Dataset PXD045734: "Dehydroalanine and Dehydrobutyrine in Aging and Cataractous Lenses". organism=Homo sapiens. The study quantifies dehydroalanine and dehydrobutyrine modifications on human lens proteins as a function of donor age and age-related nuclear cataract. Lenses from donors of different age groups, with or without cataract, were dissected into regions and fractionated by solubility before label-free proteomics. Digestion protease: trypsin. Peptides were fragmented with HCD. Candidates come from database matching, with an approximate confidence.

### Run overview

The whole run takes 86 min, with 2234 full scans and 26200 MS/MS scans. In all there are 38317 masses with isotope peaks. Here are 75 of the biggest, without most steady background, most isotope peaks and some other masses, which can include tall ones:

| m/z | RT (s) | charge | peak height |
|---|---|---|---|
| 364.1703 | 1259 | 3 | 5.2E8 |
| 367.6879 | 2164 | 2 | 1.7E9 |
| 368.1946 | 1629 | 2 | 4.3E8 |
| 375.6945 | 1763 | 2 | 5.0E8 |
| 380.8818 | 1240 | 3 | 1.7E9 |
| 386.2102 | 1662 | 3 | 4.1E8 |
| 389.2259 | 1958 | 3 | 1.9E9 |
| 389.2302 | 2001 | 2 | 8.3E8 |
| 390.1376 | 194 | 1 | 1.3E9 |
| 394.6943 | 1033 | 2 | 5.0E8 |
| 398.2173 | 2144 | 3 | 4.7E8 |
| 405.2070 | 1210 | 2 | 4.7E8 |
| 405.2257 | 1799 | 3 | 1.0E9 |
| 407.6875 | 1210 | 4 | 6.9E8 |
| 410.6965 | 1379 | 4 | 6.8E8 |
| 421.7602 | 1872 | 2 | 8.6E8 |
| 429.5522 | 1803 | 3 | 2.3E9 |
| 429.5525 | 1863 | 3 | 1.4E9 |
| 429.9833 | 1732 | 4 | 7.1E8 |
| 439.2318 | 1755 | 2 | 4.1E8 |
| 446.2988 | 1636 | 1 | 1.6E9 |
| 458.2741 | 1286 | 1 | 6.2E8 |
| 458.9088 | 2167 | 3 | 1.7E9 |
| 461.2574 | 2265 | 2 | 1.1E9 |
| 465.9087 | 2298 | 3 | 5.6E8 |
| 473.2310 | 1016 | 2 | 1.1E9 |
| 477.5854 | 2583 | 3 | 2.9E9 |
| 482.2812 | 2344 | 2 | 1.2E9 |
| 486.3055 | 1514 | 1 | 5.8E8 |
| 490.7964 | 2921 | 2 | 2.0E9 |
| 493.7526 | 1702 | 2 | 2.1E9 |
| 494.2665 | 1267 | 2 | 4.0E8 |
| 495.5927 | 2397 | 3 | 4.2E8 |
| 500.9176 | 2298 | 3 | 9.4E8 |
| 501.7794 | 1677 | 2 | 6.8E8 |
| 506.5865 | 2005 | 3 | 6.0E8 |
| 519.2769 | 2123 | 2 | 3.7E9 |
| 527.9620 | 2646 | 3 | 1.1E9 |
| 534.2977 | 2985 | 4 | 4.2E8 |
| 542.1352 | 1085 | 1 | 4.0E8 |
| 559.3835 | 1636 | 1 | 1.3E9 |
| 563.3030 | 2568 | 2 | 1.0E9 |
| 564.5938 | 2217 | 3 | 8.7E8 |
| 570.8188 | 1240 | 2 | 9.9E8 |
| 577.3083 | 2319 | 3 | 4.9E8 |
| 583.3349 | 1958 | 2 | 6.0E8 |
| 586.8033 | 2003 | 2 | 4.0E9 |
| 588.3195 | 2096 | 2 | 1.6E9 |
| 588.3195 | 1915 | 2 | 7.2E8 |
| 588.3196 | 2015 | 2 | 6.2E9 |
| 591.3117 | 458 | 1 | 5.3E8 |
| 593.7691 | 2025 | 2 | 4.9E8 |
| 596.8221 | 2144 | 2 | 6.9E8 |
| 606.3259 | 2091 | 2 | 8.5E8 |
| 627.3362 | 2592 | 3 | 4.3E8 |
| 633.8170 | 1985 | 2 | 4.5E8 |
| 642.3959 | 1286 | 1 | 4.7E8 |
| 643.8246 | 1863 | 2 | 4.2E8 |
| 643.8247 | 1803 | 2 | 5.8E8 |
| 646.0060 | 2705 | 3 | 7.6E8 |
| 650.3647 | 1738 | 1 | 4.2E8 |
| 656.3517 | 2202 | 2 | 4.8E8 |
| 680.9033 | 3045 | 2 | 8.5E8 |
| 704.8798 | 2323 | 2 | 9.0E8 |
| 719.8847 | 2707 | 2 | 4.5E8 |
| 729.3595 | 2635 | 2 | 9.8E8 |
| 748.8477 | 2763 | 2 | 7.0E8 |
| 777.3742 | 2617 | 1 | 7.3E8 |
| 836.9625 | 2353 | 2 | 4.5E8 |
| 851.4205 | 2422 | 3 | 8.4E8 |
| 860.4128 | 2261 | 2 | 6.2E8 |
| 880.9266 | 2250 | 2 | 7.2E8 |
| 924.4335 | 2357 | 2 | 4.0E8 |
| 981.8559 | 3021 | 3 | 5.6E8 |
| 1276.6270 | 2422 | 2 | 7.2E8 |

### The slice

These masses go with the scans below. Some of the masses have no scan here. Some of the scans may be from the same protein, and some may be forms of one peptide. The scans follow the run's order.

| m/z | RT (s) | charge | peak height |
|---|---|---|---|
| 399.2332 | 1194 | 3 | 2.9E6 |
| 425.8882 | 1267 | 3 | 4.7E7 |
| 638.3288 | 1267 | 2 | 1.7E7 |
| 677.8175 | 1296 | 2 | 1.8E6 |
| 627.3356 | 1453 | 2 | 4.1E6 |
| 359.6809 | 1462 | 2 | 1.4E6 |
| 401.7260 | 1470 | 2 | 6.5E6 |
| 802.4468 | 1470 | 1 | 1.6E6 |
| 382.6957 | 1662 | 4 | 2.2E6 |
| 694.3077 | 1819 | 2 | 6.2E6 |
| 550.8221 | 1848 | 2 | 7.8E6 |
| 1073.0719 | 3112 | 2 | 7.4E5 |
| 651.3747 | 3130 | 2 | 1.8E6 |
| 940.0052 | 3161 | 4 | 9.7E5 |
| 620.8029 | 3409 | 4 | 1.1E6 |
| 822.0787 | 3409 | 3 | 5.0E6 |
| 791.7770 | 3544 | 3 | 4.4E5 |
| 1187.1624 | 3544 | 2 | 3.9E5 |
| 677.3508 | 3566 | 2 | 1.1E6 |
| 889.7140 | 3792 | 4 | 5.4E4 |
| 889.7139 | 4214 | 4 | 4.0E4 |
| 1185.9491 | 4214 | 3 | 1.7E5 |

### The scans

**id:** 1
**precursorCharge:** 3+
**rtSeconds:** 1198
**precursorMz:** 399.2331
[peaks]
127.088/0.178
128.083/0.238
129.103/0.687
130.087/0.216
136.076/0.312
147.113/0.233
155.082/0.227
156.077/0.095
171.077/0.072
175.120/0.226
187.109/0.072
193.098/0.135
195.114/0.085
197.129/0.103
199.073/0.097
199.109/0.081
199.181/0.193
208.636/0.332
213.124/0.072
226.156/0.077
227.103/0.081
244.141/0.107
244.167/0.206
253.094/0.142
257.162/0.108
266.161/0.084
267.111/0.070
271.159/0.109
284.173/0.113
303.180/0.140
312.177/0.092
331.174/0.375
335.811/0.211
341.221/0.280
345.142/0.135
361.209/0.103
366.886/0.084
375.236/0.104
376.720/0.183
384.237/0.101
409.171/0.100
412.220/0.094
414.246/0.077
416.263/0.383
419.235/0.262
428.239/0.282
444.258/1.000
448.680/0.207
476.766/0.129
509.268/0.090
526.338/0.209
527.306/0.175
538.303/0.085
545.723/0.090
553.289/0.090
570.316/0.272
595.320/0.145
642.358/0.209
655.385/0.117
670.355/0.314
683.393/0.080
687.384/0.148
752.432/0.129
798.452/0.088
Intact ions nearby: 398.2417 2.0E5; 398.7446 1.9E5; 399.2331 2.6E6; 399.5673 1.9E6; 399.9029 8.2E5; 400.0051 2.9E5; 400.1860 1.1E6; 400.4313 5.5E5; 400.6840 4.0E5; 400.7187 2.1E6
Fragment matches:
- 147.11: y1
- 244.17: y2
- 341.22: y3
- 526.34: y5
- 655.39: y6
- 752.43: y7
- 376.72: y7^2
- 244.14: b2
- 331.17: b3
- 444.26: b4
- 271.16: b5^2
- 670.36: b6
- 798.45: b7
- 428.24: b8^2
- 476.77: b9^2
- 129.10: y1-H2O
- 130.09: y1-NH3
- 226.16: y2-H2O
- 419.24: b8-H2O^2
- 303.18: a3
- 416.26: a4
- 642.36: a6
- 412.22: internal PEKG
Best hit: SRSLPEKGPPK 99%
Protein: Filensin (BFSP1, Q12934)

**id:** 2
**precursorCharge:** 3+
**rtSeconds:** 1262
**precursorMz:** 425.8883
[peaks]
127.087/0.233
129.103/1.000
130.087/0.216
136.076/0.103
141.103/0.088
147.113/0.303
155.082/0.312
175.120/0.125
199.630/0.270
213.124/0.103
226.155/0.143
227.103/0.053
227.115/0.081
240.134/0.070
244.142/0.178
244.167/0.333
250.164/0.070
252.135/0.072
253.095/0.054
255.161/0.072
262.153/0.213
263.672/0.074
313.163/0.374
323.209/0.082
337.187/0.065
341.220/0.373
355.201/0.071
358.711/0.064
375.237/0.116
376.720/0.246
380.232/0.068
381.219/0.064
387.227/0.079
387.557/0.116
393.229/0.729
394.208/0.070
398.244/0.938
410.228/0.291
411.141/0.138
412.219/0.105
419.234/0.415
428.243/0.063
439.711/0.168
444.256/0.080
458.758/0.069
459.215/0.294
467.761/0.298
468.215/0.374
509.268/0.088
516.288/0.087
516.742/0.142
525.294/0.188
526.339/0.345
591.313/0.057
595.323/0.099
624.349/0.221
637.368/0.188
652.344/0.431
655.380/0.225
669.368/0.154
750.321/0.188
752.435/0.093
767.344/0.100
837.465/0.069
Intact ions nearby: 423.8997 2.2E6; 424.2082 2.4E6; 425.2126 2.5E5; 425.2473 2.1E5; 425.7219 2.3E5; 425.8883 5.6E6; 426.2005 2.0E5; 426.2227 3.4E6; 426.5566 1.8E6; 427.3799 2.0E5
Compared with scan 1, this peptide measures about 79.97 Da heavier. The peaks in common include that scan's b2, y1, y2, y3, y5, y6, y7 and y7^2. Moved by the same mass, divided by the ion's charge: scan 1's b3 to 411.14, b6 to 750.32, b9^2 to 516.74.
Fragment matches:
- 147.11: y1
- 244.17: y2
- 341.22: y3
- 398.24: y4
- 526.34: y5
- 263.67: y5^2
- 655.38: y6
- 752.44: y7
- 376.72: y7^2
- 244.14: b2
- 411.14: b3
- 750.32: b6
- 439.71: b7^2
- 516.74: b9^2
- 129.10: y1-H2O
- 130.09: y1-NH3
- 226.16: y2-H2O
- 323.21: y3-H2O
- 380.23: y4-H2O
- 381.22: y4-NH3
- 255.16: y5-NH3^2
- 637.37: y6-H2O
- 227.12: b2-NH3
- 313.16: b3-H3PO4
- 262.15: b5-H3PO4^2
- 652.34: b6-H3PO4
- 837.47: b8-H3PO4
- 419.23: b8-H3PO4^2
- 459.22: b8-H2O^2
- 467.76: b9-H3PO4^2
- 516.29: b10-H3PO4^2
- 393.23: precursor-H3PO4^3
- 127.09: internal GP-CO
- 155.08: internal GP
- 227.10: internal PE
- 252.14: internal GPP
- 337.19: internal PEK-H2O
- 355.20: internal PEK
- 412.22: internal PEKG
Best hit: SRS(+79.97)LPEKGPPK 99%
Protein: Filensin (BFSP1, Q12934)

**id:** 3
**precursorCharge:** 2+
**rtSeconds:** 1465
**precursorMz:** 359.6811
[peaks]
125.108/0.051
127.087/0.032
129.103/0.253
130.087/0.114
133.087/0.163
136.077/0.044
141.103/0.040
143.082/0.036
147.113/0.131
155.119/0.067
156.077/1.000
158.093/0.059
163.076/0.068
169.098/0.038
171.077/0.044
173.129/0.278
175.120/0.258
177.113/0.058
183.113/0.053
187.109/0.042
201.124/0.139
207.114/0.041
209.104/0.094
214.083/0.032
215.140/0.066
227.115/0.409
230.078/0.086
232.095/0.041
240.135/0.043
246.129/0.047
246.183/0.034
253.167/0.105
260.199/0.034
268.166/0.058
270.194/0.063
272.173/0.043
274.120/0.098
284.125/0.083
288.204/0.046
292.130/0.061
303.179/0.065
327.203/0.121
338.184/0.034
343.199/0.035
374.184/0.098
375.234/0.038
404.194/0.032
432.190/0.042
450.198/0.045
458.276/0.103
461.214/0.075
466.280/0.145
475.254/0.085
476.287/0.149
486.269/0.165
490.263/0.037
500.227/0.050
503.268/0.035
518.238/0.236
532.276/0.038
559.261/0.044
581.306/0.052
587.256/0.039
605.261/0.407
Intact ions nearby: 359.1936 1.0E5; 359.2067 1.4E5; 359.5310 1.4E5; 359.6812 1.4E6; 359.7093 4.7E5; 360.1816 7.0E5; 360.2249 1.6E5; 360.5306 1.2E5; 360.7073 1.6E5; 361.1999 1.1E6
Fragment matches:
- 156.08: y1
- 227.12: y2
- 374.18: y3
- 461.21: y4
- 518.24: y5
- 201.12: b2
- 209.10: y2-H2O
- 500.23: y5-H2O
- 587.26: y6-H2O
- 183.11: b2-H2O
- 240.14: b3-H2O
- 173.13: a2
- 214.08: internal SGS-H2O
- 232.10: internal SGS
- 274.12: internal GSF-H2O
- 292.13: internal GSF
Best hit: LSGSFAH 99%
Protein: Lens fiber membrane intrinsic protein (LIM2, P55344)

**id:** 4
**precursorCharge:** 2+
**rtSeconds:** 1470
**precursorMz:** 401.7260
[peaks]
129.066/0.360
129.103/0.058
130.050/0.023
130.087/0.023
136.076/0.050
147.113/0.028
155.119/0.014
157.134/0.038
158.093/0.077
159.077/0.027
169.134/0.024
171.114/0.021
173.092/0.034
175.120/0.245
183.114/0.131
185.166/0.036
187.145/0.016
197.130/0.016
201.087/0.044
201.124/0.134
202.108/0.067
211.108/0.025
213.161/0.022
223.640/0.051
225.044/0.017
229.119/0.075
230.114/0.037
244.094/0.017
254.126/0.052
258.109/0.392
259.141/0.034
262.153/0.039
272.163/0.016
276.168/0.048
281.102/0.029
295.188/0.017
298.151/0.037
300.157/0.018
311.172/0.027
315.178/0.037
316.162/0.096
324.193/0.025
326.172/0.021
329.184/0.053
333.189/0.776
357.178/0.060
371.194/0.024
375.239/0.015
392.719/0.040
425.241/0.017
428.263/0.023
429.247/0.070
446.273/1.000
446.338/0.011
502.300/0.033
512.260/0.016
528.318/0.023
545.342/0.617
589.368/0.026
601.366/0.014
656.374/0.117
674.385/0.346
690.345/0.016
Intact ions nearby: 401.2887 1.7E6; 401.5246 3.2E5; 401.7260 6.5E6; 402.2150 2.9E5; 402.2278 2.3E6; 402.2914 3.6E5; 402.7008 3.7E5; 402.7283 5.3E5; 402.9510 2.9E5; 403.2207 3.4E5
Fragment matches:
- 175.12: y1
- 276.17: y2
- 333.19: y3
- 446.27: y4
- 223.64: y4^2
- 545.34: y5
- 674.39: y6
- 129.07: b2
- 258.11: b3
- 357.18: b4
- 158.09: y1-NH3
- 259.14: y2-NH3
- 315.18: y3-H2O
- 316.16: y3-NH3
- 428.26: y4-H2O
- 429.25: y4-NH3
- 528.32: y5-NH3
- 656.37: y6-H2O
- 329.18: y6-NH3^2
- 230.11: a3
- 392.72: precursor-H2O^2
- 159.08: internal GT
- 171.11: internal LG
- 173.09: internal AE-CO
- 185.17: internal VL-CO
- 201.09: internal AE
- 201.12: internal EV-CO
- 211.11: internal EV-H2O
- 213.16: internal VL
- 229.12: internal EV
- 272.16: internal LGT
- 300.16: internal AEV
Best hit: GAEVLGTR 99%
Protein: Filensin (BFSP1, Q12934)

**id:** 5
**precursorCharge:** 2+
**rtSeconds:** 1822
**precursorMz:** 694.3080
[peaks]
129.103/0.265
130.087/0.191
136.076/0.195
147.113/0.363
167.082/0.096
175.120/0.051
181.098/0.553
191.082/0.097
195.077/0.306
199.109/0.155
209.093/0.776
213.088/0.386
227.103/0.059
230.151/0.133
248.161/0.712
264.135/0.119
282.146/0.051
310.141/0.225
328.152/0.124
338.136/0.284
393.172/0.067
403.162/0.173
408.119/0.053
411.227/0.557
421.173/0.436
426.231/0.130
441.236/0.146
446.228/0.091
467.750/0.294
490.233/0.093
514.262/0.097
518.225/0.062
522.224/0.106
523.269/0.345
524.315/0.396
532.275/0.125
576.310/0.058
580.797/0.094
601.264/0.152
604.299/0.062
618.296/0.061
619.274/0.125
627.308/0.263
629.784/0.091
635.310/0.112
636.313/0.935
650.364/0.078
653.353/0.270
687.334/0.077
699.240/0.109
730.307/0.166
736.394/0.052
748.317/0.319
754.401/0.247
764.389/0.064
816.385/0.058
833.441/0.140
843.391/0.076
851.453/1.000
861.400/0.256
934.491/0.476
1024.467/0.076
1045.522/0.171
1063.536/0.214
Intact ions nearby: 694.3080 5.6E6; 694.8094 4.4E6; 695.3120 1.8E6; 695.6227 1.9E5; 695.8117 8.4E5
Fragment matches:
- 147.11: y1
- 248.16: y2
- 411.23: y3
- 524.32: y4
- 653.35: y5
- 754.40: y6
- 851.45: y7
- 426.23: y7^2
- 629.78: y10^2
- 227.10: b2
- 129.10: y1-H2O
- 130.09: y1-NH3
- 230.15: y2-H2O
- 736.39: y6-H2O
- 833.44: y7-H2O
- 934.49: y8-H3PO4
- 467.75: y8-H3PO4^2
- 1063.54: y9-H3PO4
- 532.28: y9-H3PO4^2
- 580.80: y10-H3PO4^2
- 209.09: b2-H2O
- 338.14: b3-H2O
- 199.11: a2
- 328.15: a3
- 408.12: internal PET(+79.97)
- 441.24: internal PTEL
- 604.30: internal PTELY
- 136.08: Y immonium
Best hit: EPET(+79.97)PTELYTK 99%
Protein: Filensin (BFSP1, Q12934)

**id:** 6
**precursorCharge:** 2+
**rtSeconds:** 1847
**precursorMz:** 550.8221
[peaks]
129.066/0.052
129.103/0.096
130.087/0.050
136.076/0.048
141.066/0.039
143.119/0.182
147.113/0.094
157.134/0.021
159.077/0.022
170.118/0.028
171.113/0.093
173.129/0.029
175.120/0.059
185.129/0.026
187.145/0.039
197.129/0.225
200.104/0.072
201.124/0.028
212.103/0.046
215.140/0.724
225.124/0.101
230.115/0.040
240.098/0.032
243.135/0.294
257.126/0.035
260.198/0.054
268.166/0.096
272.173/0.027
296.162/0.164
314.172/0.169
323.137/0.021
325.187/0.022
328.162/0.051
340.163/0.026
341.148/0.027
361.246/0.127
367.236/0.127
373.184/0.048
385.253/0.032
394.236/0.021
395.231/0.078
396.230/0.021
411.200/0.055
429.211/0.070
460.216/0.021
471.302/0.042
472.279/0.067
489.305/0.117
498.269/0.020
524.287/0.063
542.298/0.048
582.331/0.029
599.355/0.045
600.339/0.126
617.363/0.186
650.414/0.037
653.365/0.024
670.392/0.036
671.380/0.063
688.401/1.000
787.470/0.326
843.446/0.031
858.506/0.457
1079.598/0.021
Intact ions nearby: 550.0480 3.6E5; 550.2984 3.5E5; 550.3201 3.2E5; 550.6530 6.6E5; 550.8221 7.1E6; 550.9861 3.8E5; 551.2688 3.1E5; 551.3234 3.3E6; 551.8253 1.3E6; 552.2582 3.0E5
Fragment matches:
- 147.11: y1
- 260.20: y2
- 361.25: y3
- 489.31: y4
- 617.36: y5
- 688.40: y6
- 787.47: y7
- 394.24: y7^2
- 858.51: y8
- 243.14: b2
- 314.17: b3
- 129.10: y1-H2O
- 130.09: y1-NH3
- 472.28: y4-NH3
- 599.36: y5-H2O
- 600.34: y5-NH3
- 670.39: y6-H2O
- 671.38: y6-NH3
- 225.12: b2-H2O
- 296.16: b3-H2O
- 395.23: b4-H2O
- 215.14: a2
- 143.12: internal AV-CO
- 157.13: internal LA-CO
- 171.11: internal AV
- 185.13: internal LA
- 200.10: internal AQ
- 212.10: internal QT-H2O
- 230.12: internal QT
- 257.13: internal QQ
- 328.16: internal AQQ
- 429.21: internal AQQT
Best hit: Q(+0.98)LAVAQQTLK 99%
Protein: Filensin (BFSP1, Q12934)

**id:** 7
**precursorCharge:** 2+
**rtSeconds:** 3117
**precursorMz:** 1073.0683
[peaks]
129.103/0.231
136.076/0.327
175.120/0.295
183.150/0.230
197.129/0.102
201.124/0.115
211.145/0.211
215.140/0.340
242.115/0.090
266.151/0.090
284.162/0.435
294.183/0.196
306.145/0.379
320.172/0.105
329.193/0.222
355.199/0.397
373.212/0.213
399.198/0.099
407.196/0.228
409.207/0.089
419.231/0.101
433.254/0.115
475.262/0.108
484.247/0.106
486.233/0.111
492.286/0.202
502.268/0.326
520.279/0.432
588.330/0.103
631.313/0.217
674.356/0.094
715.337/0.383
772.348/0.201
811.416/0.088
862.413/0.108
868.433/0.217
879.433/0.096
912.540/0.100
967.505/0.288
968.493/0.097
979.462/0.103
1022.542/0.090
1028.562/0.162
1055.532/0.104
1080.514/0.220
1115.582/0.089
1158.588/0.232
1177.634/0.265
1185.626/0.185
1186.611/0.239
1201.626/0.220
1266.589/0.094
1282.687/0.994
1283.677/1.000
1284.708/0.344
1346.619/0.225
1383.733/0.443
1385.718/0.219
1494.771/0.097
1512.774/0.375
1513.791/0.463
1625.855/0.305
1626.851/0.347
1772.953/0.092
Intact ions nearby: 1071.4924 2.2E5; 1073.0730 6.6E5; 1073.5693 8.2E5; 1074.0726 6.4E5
Fragment matches:
- 399.20: y4
- 486.23: y5
- 715.34: y7
- 862.41: y8
- 1185.63: y11
- 1282.69: y12
- 1383.73: y13
- 1512.77: y14
- 1625.86: y15
- 1772.95: y16
- 215.14: b2
- 373.21: b4
- 520.28: b5
- 1055.53: y10-NH3
- 1494.77: y14-H2O
- 197.13: b2-H2O
- 284.16: b3-H2O
- 355.20: b4-H2O
- 502.27: b5-H2O
- 492.29: a5
- 306.15: internal SAF
- 407.20: internal TSAF
- 419.23: internal SAFI
- 674.36: internal PLFTQS
- 1513.79: y14+i
- 1626.85: y15+i
Best hit: LTSAFIETPIPLFTQSHGVS 99%
Protein: Filensin (BFSP1, Q12934)

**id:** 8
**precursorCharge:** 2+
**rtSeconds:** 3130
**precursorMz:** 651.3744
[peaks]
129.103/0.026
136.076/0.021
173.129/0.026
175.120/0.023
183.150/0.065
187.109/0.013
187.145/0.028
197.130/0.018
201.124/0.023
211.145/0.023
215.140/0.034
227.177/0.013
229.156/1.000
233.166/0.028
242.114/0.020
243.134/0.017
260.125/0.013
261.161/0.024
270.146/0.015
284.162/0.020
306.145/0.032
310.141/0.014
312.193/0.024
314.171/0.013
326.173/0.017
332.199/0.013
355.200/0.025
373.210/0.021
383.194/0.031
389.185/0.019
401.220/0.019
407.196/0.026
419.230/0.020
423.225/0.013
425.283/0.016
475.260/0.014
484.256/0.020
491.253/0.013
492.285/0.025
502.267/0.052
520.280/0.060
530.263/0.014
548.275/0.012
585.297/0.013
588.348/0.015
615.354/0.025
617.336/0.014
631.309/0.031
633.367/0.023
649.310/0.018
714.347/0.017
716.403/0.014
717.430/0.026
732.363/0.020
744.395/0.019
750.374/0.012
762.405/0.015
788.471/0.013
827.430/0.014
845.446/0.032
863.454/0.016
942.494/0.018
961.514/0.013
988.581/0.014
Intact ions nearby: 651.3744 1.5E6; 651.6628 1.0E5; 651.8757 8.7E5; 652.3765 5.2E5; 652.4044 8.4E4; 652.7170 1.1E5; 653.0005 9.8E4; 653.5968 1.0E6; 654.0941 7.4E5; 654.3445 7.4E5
Relative to scan 7, this peptide measures about 843.39 Da lighter. Shared peaks include that scan's b2, b4 and b5.
Fragment matches:
- 229.16: y2
- 215.14: b2
- 373.21: b4
- 520.28: b5
- 633.37: b6
- 762.41: b7
- 863.45: b8
- 211.15: y2-H2O
- 197.13: b2-H2O
- 284.16: b3-H2O
- 355.20: b4-H2O
- 502.27: b5-H2O
- 615.35: b6-H2O
- 744.40: b7-H2O
- 845.45: b8-H2O
- 942.49: b9-H2O
- 187.15: a2
- 492.29: a5
- 233.17: internal FI-CO
- 242.11: internal TSA-H2O
- 243.13: internal IE
- 260.13: internal TSA
- 261.16: internal FI
- 306.15: internal SAF
- 312.19: internal TPI
- 332.20: internal AFI
- 407.20: internal TSAF
- 419.23: internal SAFI
- 491.25: internal FIET
Best hit: LTSAFIETPIPL 99%
Protein: Filensin (BFSP1, Q12934)

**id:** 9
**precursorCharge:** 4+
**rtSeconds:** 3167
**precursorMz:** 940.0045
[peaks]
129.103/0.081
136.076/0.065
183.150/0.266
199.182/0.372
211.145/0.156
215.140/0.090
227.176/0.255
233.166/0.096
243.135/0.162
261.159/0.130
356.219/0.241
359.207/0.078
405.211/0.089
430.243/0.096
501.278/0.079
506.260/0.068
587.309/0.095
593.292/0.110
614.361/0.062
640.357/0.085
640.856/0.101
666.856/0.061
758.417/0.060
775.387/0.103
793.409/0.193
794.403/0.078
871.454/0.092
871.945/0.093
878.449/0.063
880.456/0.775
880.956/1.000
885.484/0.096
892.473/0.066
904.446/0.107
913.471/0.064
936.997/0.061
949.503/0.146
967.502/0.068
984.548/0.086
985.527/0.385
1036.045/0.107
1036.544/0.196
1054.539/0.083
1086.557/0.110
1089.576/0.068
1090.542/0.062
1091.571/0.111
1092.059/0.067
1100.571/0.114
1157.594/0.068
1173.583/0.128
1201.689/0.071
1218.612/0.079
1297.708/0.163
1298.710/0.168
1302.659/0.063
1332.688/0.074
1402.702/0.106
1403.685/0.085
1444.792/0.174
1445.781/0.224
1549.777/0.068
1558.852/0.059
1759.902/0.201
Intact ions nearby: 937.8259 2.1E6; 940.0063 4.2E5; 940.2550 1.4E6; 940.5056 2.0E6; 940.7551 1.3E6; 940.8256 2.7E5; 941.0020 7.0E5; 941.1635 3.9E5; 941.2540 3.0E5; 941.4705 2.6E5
Fragment matches:
- 261.16: y3
- 405.21: y5
- 506.26: y6
- 593.29: y7
- 793.41: y9
- 892.47: y10
- 949.50: y11
- 1086.56: y12
- 1173.58: y13
- 1402.70: y15
- 1549.78: y16
- 775.39: y16^2
- 1759.90: y18
- 880.46: y18^2
- 587.31: y18^3
- 937.00: y19^2
- 985.53: y20^2
- 1036.05: y21^2
- 1100.57: y22^2
- 227.18: b2
- 356.22: b3
- 1297.71: b12
- 1444.79: b13
- 129.10: y1-H2O
- 871.45: y18-H2O^2
- 871.95: y18-NH3^2
- 1091.57: y22-H2O^2
- 1092.06: y22-NH3^2
- 640.36: b12-H2O^2
- 640.86: b12-NH3^2
- 885.48: b16-H2O^2
- 199.18: a2
- 183.15: internal PI-CO
- 211.15: internal PI
- 215.14: internal LT
- 243.14: internal IE
- 880.96: y18^2+i
- 1036.54: y21^2+i
- 1298.71: b12+i
Best hit: IIEIEGNRLTSAFIETPIPLFTQSHGVSLSTGSGGK 99%
Protein: Filensin (BFSP1, Q12934)

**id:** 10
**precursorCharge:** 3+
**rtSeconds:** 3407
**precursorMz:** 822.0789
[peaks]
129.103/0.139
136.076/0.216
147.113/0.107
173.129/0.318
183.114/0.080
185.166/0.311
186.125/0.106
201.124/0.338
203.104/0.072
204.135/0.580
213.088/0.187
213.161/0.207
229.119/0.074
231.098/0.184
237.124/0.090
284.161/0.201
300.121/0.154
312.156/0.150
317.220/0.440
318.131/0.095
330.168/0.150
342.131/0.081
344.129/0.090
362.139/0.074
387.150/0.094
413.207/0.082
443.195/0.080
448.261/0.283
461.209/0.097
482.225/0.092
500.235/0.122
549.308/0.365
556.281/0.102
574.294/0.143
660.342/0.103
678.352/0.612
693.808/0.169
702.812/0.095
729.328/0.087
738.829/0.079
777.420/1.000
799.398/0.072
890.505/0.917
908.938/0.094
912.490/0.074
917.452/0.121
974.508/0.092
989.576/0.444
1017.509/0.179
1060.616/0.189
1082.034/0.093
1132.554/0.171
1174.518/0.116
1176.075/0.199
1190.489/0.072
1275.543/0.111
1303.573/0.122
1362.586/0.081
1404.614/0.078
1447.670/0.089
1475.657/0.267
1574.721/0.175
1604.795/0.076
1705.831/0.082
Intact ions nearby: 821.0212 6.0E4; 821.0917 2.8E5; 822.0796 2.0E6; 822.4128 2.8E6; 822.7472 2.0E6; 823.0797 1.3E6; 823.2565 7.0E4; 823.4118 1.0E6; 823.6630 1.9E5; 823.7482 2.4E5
Fragment matches:
- 147.11: y1
- 204.14: y2
- 317.22: y3
- 448.26: y4
- 549.31: y5
- 678.35: y6
- 777.42: y7
- 890.51: y8
- 989.58: y9
- 1060.62: y10
- 1604.80: y14
- 1705.83: y15
- 917.45: y16^2
- 1017.51: y18^2
- 1082.03: y19^2
- 1132.55: y20^2
- 1176.08: y21^2
- 201.12: b2
- 1174.52: b10
- 1303.57: b11
- 1404.61: b12
- 1475.66: b13
- 1574.72: b14
- 129.10: y1-H2O
- 186.13: y2-H2O
- 660.34: y6-H2O
- 908.94: y16-NH3^2
- 183.11: b2-H2O
- 284.16: b3-H2O
- 413.21: b4-H2O
- 500.24: b5-H2O
- 173.13: a2
- 1447.67: a13
- 185.17: internal VI-CO
- 203.10: internal TE-CO
- 213.09: internal TE-H2O
- 213.16: internal VI
- 229.12: internal VE
- 231.10: internal TE
- 300.12: internal STE-H2O
- 312.16: internal ESI-H2O
- 318.13: internal STE
- 330.17: internal ESI
- 344.13: internal ETM-H2O
- 362.14: internal ETM
- 461.21: internal VETM
- 136.08: Y immonium
Best hit: ISTESIQTYEETAVIVETMIGK + a sodium ion in place of a proton (+21.982 Da) (site open) 90%
Protein: Filensin (BFSP1, Q12934)

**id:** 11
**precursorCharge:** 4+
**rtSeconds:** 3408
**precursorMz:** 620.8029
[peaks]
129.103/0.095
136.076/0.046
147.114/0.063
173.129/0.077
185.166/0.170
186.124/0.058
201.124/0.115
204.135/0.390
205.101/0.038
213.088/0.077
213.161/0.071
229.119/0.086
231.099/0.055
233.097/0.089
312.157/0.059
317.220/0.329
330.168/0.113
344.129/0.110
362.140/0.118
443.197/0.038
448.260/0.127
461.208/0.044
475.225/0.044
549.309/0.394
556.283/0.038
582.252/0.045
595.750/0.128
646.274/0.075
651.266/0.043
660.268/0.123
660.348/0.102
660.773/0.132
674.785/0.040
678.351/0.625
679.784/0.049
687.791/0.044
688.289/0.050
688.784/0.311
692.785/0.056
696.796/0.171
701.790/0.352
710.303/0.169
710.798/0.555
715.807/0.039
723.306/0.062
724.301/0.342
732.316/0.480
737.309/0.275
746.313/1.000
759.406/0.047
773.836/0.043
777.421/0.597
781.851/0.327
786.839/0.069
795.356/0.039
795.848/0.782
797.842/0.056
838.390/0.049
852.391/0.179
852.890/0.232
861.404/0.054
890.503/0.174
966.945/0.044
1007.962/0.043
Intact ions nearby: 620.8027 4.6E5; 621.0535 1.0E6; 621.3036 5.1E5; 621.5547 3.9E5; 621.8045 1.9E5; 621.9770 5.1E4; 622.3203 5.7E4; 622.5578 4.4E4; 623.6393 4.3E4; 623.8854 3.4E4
Fragment matches:
- 147.11: y1
- 204.14: y2
- 317.22: y3
- 448.26: y4
- 549.31: y5
- 678.35: y6
- 777.42: y7
- 890.50: y8
- 861.40: y15^2
- 201.12: b2
- 129.10: y1-H2O
- 186.12: y2-H2O
- 660.35: y6-H2O
- 759.41: y7-H2O
- 852.89: y15-NH3^2
- 173.13: a2
- 312.16: internal ESI-H2O
- 330.17: internal ESI
- 344.13: internal ETM-H2O
- 362.14: internal ETM
- 461.21: internal VETM
- 475.23: internal ETMI
- 136.08: Y immonium
Best hit: ISTESIQTYEETAVIVETMIGK, carrying a calcium ion in place of two protons (+37.947 Da) at an undetermined site 40%; something unlisted 60%
Protein: Filensin (BFSP1, Q12934), if the peptide is right

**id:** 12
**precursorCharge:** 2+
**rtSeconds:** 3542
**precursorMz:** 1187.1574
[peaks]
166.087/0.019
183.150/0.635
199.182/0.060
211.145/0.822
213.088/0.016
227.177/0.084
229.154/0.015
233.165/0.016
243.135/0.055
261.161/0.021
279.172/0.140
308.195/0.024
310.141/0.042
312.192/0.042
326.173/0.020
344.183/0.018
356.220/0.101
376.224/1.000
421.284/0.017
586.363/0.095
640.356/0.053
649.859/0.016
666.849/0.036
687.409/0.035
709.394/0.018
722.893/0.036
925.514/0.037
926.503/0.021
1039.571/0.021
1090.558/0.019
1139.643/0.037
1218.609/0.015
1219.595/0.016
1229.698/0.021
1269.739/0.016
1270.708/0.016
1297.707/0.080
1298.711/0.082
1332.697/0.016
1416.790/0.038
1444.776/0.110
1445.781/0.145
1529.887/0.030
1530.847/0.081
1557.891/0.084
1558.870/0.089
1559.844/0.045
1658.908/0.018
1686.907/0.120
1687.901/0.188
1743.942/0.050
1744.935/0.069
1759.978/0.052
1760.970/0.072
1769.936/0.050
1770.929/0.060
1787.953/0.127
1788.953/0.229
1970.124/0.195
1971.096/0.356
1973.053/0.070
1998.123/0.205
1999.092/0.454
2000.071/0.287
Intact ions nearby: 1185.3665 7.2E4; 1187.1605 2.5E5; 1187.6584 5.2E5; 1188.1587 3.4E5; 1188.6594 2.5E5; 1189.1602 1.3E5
Compared with scan 9, this peptide measures about 1383.69 Da lighter. Recurring here: that scan's b2, b3, b12 and b13. Moved by the same mass: scan 9's y16 to 166.09 (y1 here).
Fragment matches:
- 166.09: y1
- 279.17: y2
- 376.22: y3
- 586.36: y5
- 687.41: y6
- 227.18: b2
- 356.22: b3
- 925.51: b8
- 1139.64: b10
- 1297.71: b12
- 1444.78: b13
- 722.89: b13^2
- 1557.89: b14
- 1686.91: b15
- 1787.95: b16
- 1998.12: b18
- 261.16: y2-H2O
- 2000.07: y18-H2O
- 640.36: b12-H2O^2
- 1769.94: b16-H2O
- 1770.93: b16-NH3
- 1039.57: b19-NH3^2
- 199.18: a2
- 1416.79: a13
- 1658.91: a15
- 183.15: internal PI-CO
- 211.15: internal PI
- 243.14: internal IE
- 308.20: internal PIP
- 312.19: internal TPI
- 326.17: internal IET-H2O
- 344.18: internal IET
- 421.28: internal PIPL
- 1298.71: b12+i
- 1445.78: b13+i
- 1687.90: b15+i
- 1788.95: b16+i
Best hit: IIEIEGNRLTSAFIETPIPLF 99%
Protein: Filensin (BFSP1, Q12934)

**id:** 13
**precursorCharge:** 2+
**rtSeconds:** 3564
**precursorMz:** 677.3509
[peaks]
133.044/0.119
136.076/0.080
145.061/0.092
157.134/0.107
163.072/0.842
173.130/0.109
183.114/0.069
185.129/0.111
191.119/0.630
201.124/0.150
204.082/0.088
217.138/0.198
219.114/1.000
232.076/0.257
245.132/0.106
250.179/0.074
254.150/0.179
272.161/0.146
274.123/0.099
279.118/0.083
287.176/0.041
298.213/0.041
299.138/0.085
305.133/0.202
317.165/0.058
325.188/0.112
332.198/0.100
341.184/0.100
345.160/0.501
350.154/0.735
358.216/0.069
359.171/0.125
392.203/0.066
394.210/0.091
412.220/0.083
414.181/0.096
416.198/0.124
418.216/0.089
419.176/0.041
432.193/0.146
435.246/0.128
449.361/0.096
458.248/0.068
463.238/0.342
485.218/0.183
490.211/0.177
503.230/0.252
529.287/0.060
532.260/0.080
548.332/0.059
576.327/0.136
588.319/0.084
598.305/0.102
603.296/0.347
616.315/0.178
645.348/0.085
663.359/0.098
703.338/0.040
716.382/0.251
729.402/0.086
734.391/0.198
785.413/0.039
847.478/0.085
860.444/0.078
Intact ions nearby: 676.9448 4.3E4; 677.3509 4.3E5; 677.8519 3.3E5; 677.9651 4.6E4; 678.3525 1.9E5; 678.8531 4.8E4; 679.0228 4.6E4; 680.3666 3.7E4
Fragment matches:
- 163.07: y2
- 219.11: b2
- 350.15: b3
- 463.24: b4
- 576.33: b5
- 663.36: b6
- 734.39: b7
- 847.48: b8
- 145.06: y2-H2O
- 645.35: b6-H2O
- 716.38: b7-H2O
- 191.12: a2
- 435.25: a4
- 548.33: a5
- 157.13: internal AL-CO
- 173.13: internal LS-CO
- 183.11: internal LS-H2O
- 185.13: internal AL
- 201.12: internal LS
- 204.08: internal C(+57.02)A-CO
- 217.14: internal MI-CO
- 232.08: internal C(+57.02)A
- 245.13: internal MI
- 254.15: internal LSA-H2O
- 272.16: internal LSA
- 274.12: internal LC(+57.02)
- 279.12: internal FM
- 345.16: internal ALC(+57.02)
- 358.22: internal MIL
- 392.20: internal FMI
- 416.20: internal ALC(+57.02)A
- 432.19: internal SALC(+57.02)
- 458.25: internal LC(+57.02)AI
- 133.04: C(cam) immonium
Best hit: AFMILSALC(+57.02)AISG 99%
Protein: Lens fiber membrane intrinsic protein (LIM2, P55344)

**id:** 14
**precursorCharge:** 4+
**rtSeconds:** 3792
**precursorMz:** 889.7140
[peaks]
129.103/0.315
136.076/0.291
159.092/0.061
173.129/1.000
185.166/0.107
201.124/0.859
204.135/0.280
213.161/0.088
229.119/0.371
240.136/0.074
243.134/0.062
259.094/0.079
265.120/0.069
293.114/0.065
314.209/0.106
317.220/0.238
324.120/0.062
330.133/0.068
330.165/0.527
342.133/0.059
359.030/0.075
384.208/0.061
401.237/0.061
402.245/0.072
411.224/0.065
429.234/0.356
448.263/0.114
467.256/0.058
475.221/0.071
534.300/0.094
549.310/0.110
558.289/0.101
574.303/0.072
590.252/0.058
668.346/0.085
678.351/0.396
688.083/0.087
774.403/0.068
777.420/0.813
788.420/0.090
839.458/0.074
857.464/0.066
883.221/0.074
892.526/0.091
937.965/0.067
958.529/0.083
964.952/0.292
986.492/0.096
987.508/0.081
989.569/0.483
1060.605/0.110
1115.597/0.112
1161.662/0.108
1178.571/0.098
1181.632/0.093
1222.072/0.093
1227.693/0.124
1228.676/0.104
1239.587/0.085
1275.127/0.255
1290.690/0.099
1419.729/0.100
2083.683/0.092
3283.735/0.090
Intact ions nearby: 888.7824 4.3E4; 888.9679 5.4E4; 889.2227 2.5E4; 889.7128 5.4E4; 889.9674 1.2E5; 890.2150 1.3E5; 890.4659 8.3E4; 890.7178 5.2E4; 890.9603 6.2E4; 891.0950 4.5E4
Compared with scan 10, the neutral mass is about 1091.61 Da heavier. Shared peaks include scan 10's y2, y3, y4, y5, y6, y7, y9 and y10.
Fragment matches:
- 204.14: y2
- 317.22: y3
- 448.26: y4
- 549.31: y5
- 678.35: y6
- 777.42: y7
- 989.57: y9
- 1060.61: y10
- 1161.66: y11
- 1290.69: y12
- 1419.73: y13
- 201.12: b2
- 330.17: b3
- 429.23: b4
- 857.46: b8
- 986.49: b9
- 1227.69: b11
- 987.51: b18^2
- 129.10: y1-H2O
- 411.22: b4-H2O
- 839.46: b8-H2O
- 1239.59: b22-H2O^2
- 1275.13: b23-H2O^2
- 173.13: a2
- 401.24: a4
- 185.17: internal VI-CO
- 213.16: internal VI
- 229.12: internal VE
- 243.13: internal IE
- 259.09: internal EE
- 265.12: internal TY
- 293.11: internal YE
- 475.22: internal ETMI
- 136.08: Y immonium
Best hit: TVEVVESIEKISTESIQTYEETAVIVETMIGK 99%
Protein: Filensin (BFSP1, Q12934)

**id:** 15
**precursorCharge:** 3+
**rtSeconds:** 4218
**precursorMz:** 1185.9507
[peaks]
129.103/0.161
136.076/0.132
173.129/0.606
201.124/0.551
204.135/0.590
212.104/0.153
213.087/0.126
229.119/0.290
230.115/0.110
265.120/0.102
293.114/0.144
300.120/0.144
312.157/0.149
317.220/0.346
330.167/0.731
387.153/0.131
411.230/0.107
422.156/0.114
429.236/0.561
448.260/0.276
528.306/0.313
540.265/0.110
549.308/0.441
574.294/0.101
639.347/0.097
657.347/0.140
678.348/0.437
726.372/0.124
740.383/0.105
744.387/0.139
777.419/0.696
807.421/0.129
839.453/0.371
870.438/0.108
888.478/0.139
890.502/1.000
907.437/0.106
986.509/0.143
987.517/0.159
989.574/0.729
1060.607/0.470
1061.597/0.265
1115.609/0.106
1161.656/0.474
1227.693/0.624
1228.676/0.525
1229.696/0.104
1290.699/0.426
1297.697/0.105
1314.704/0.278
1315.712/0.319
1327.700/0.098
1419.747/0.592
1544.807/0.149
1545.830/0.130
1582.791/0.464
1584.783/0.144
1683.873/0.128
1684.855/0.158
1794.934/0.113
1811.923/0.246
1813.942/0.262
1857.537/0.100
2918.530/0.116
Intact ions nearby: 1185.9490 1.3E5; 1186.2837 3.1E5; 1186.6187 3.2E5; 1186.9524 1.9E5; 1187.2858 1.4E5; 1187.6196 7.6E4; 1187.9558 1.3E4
Same neutral mass as scan 14, in a different charge state, but 7 min later. Shared peaks include scan 14's y5, y6, y7, y9, y10, y11, y12 and y13.
Fragment matches:
- 204.14: y2
- 317.22: y3
- 448.26: y4
- 549.31: y5
- 678.35: y6
- 777.42: y7
- 890.50: y8
- 989.57: y9
- 1060.61: y10
- 1161.66: y11
- 1290.70: y12
- 1419.75: y13
- 1582.79: y14
- 1683.87: y15
- 1811.92: y16
- 201.12: b2
- 330.17: b3
- 429.24: b4
- 528.31: b5
- 657.35: b6
- 744.39: b7
- 986.51: b9
- 1227.69: b11
- 1314.70: b12
- 1544.81: b14
- 987.52: b18^2
- 129.10: y1-H2O
- 312.16: b3-H2O
- 411.23: b4-H2O
- 639.35: b6-H2O
- 726.37: b7-H2O
- 839.45: b8-H2O
- 1297.70: b12-NH3
- 807.42: b15-H2O^2
- 173.13: a2
- 212.10: internal QT-H2O
- 229.12: internal VE
- 230.12: internal QT
- 265.12: internal TY
- 293.11: internal YE
- 422.16: internal YEE
- 136.08: Y immonium
- 1315.71: b12+i
Best hit: TVEVVESIEKISTESIQTYEETAVIVETMIGK 99%
Protein: Filensin (BFSP1, Q12934)

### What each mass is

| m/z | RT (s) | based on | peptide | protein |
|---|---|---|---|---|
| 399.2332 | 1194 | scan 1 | SRSLPEKGPPK | BFSP1 |
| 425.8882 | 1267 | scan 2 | SRS(+79.97)LPEKGPPK | BFSP1 |
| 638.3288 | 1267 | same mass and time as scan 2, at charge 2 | SRS(+79.97)LPEKGPPK | BFSP1 |
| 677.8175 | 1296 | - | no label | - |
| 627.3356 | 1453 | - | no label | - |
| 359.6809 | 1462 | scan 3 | LSGSFAH | LIM2 |
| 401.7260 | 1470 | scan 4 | GAEVLGTR | BFSP1 |
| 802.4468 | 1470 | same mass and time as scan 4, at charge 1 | GAEVLGTR | BFSP1 |
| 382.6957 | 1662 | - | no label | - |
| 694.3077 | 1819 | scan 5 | EPET(+79.97)PTELYTK | BFSP1 |
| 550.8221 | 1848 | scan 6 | Q(+0.98)LAVAQQTLK | BFSP1 |
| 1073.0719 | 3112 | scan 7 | LTSAFIETPIPLFTQSHGVS | BFSP1 |
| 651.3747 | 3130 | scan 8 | LTSAFIETPIPL | BFSP1 |
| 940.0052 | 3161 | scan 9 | IIEIEGNRLTSAFIETPIPLFTQSHGVSLSTGSGGK | BFSP1 |
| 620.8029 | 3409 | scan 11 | ISTESIQTYEETAVIVETMIGK, carrying a calcium ion in place of two protons (+37.947 Da) at an undetermined site (only a guess) | BFSP1, if the peptide is right |
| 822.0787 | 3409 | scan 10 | ISTESIQTYEETAVIVETMIGK, carrying a sodium ion in place of a proton (+21.982 Da) at an undetermined site | BFSP1 |
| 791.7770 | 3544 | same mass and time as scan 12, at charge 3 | IIEIEGNRLTSAFIETPIPLF | BFSP1 |
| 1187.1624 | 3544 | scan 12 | IIEIEGNRLTSAFIETPIPLF | BFSP1 |
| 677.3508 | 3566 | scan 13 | AFMILSALC(+57.02)AISG | LIM2 |
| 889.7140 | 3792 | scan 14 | TVEVVESIEKISTESIQTYEETAVIVETMIGK | BFSP1 |
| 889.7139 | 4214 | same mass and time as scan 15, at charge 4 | TVEVVESIEKISTESIQTYEETAVIVETMIGK | BFSP1 |
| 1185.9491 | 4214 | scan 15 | TVEVVESIEKISTESIQTYEETAVIVETMIGK | BFSP1 |

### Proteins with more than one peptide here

- Scans 1, 2, 4, 5, 6, 7, 8, 9, 10, 12, 14 and 15: 10 peptides of Filensin (BFSP1, Q12934). These scans cover residues 294-303, 312-347, 457-467, 597-615 and 621-652 of its 665 residues. Scan 11 may belong here too.
- Scans 3 and 13: 2 peptides of Lens fiber membrane intrinsic protein (LIM2, P55344). These scans cover residues 33-39 and 66-78 of its 173 residues.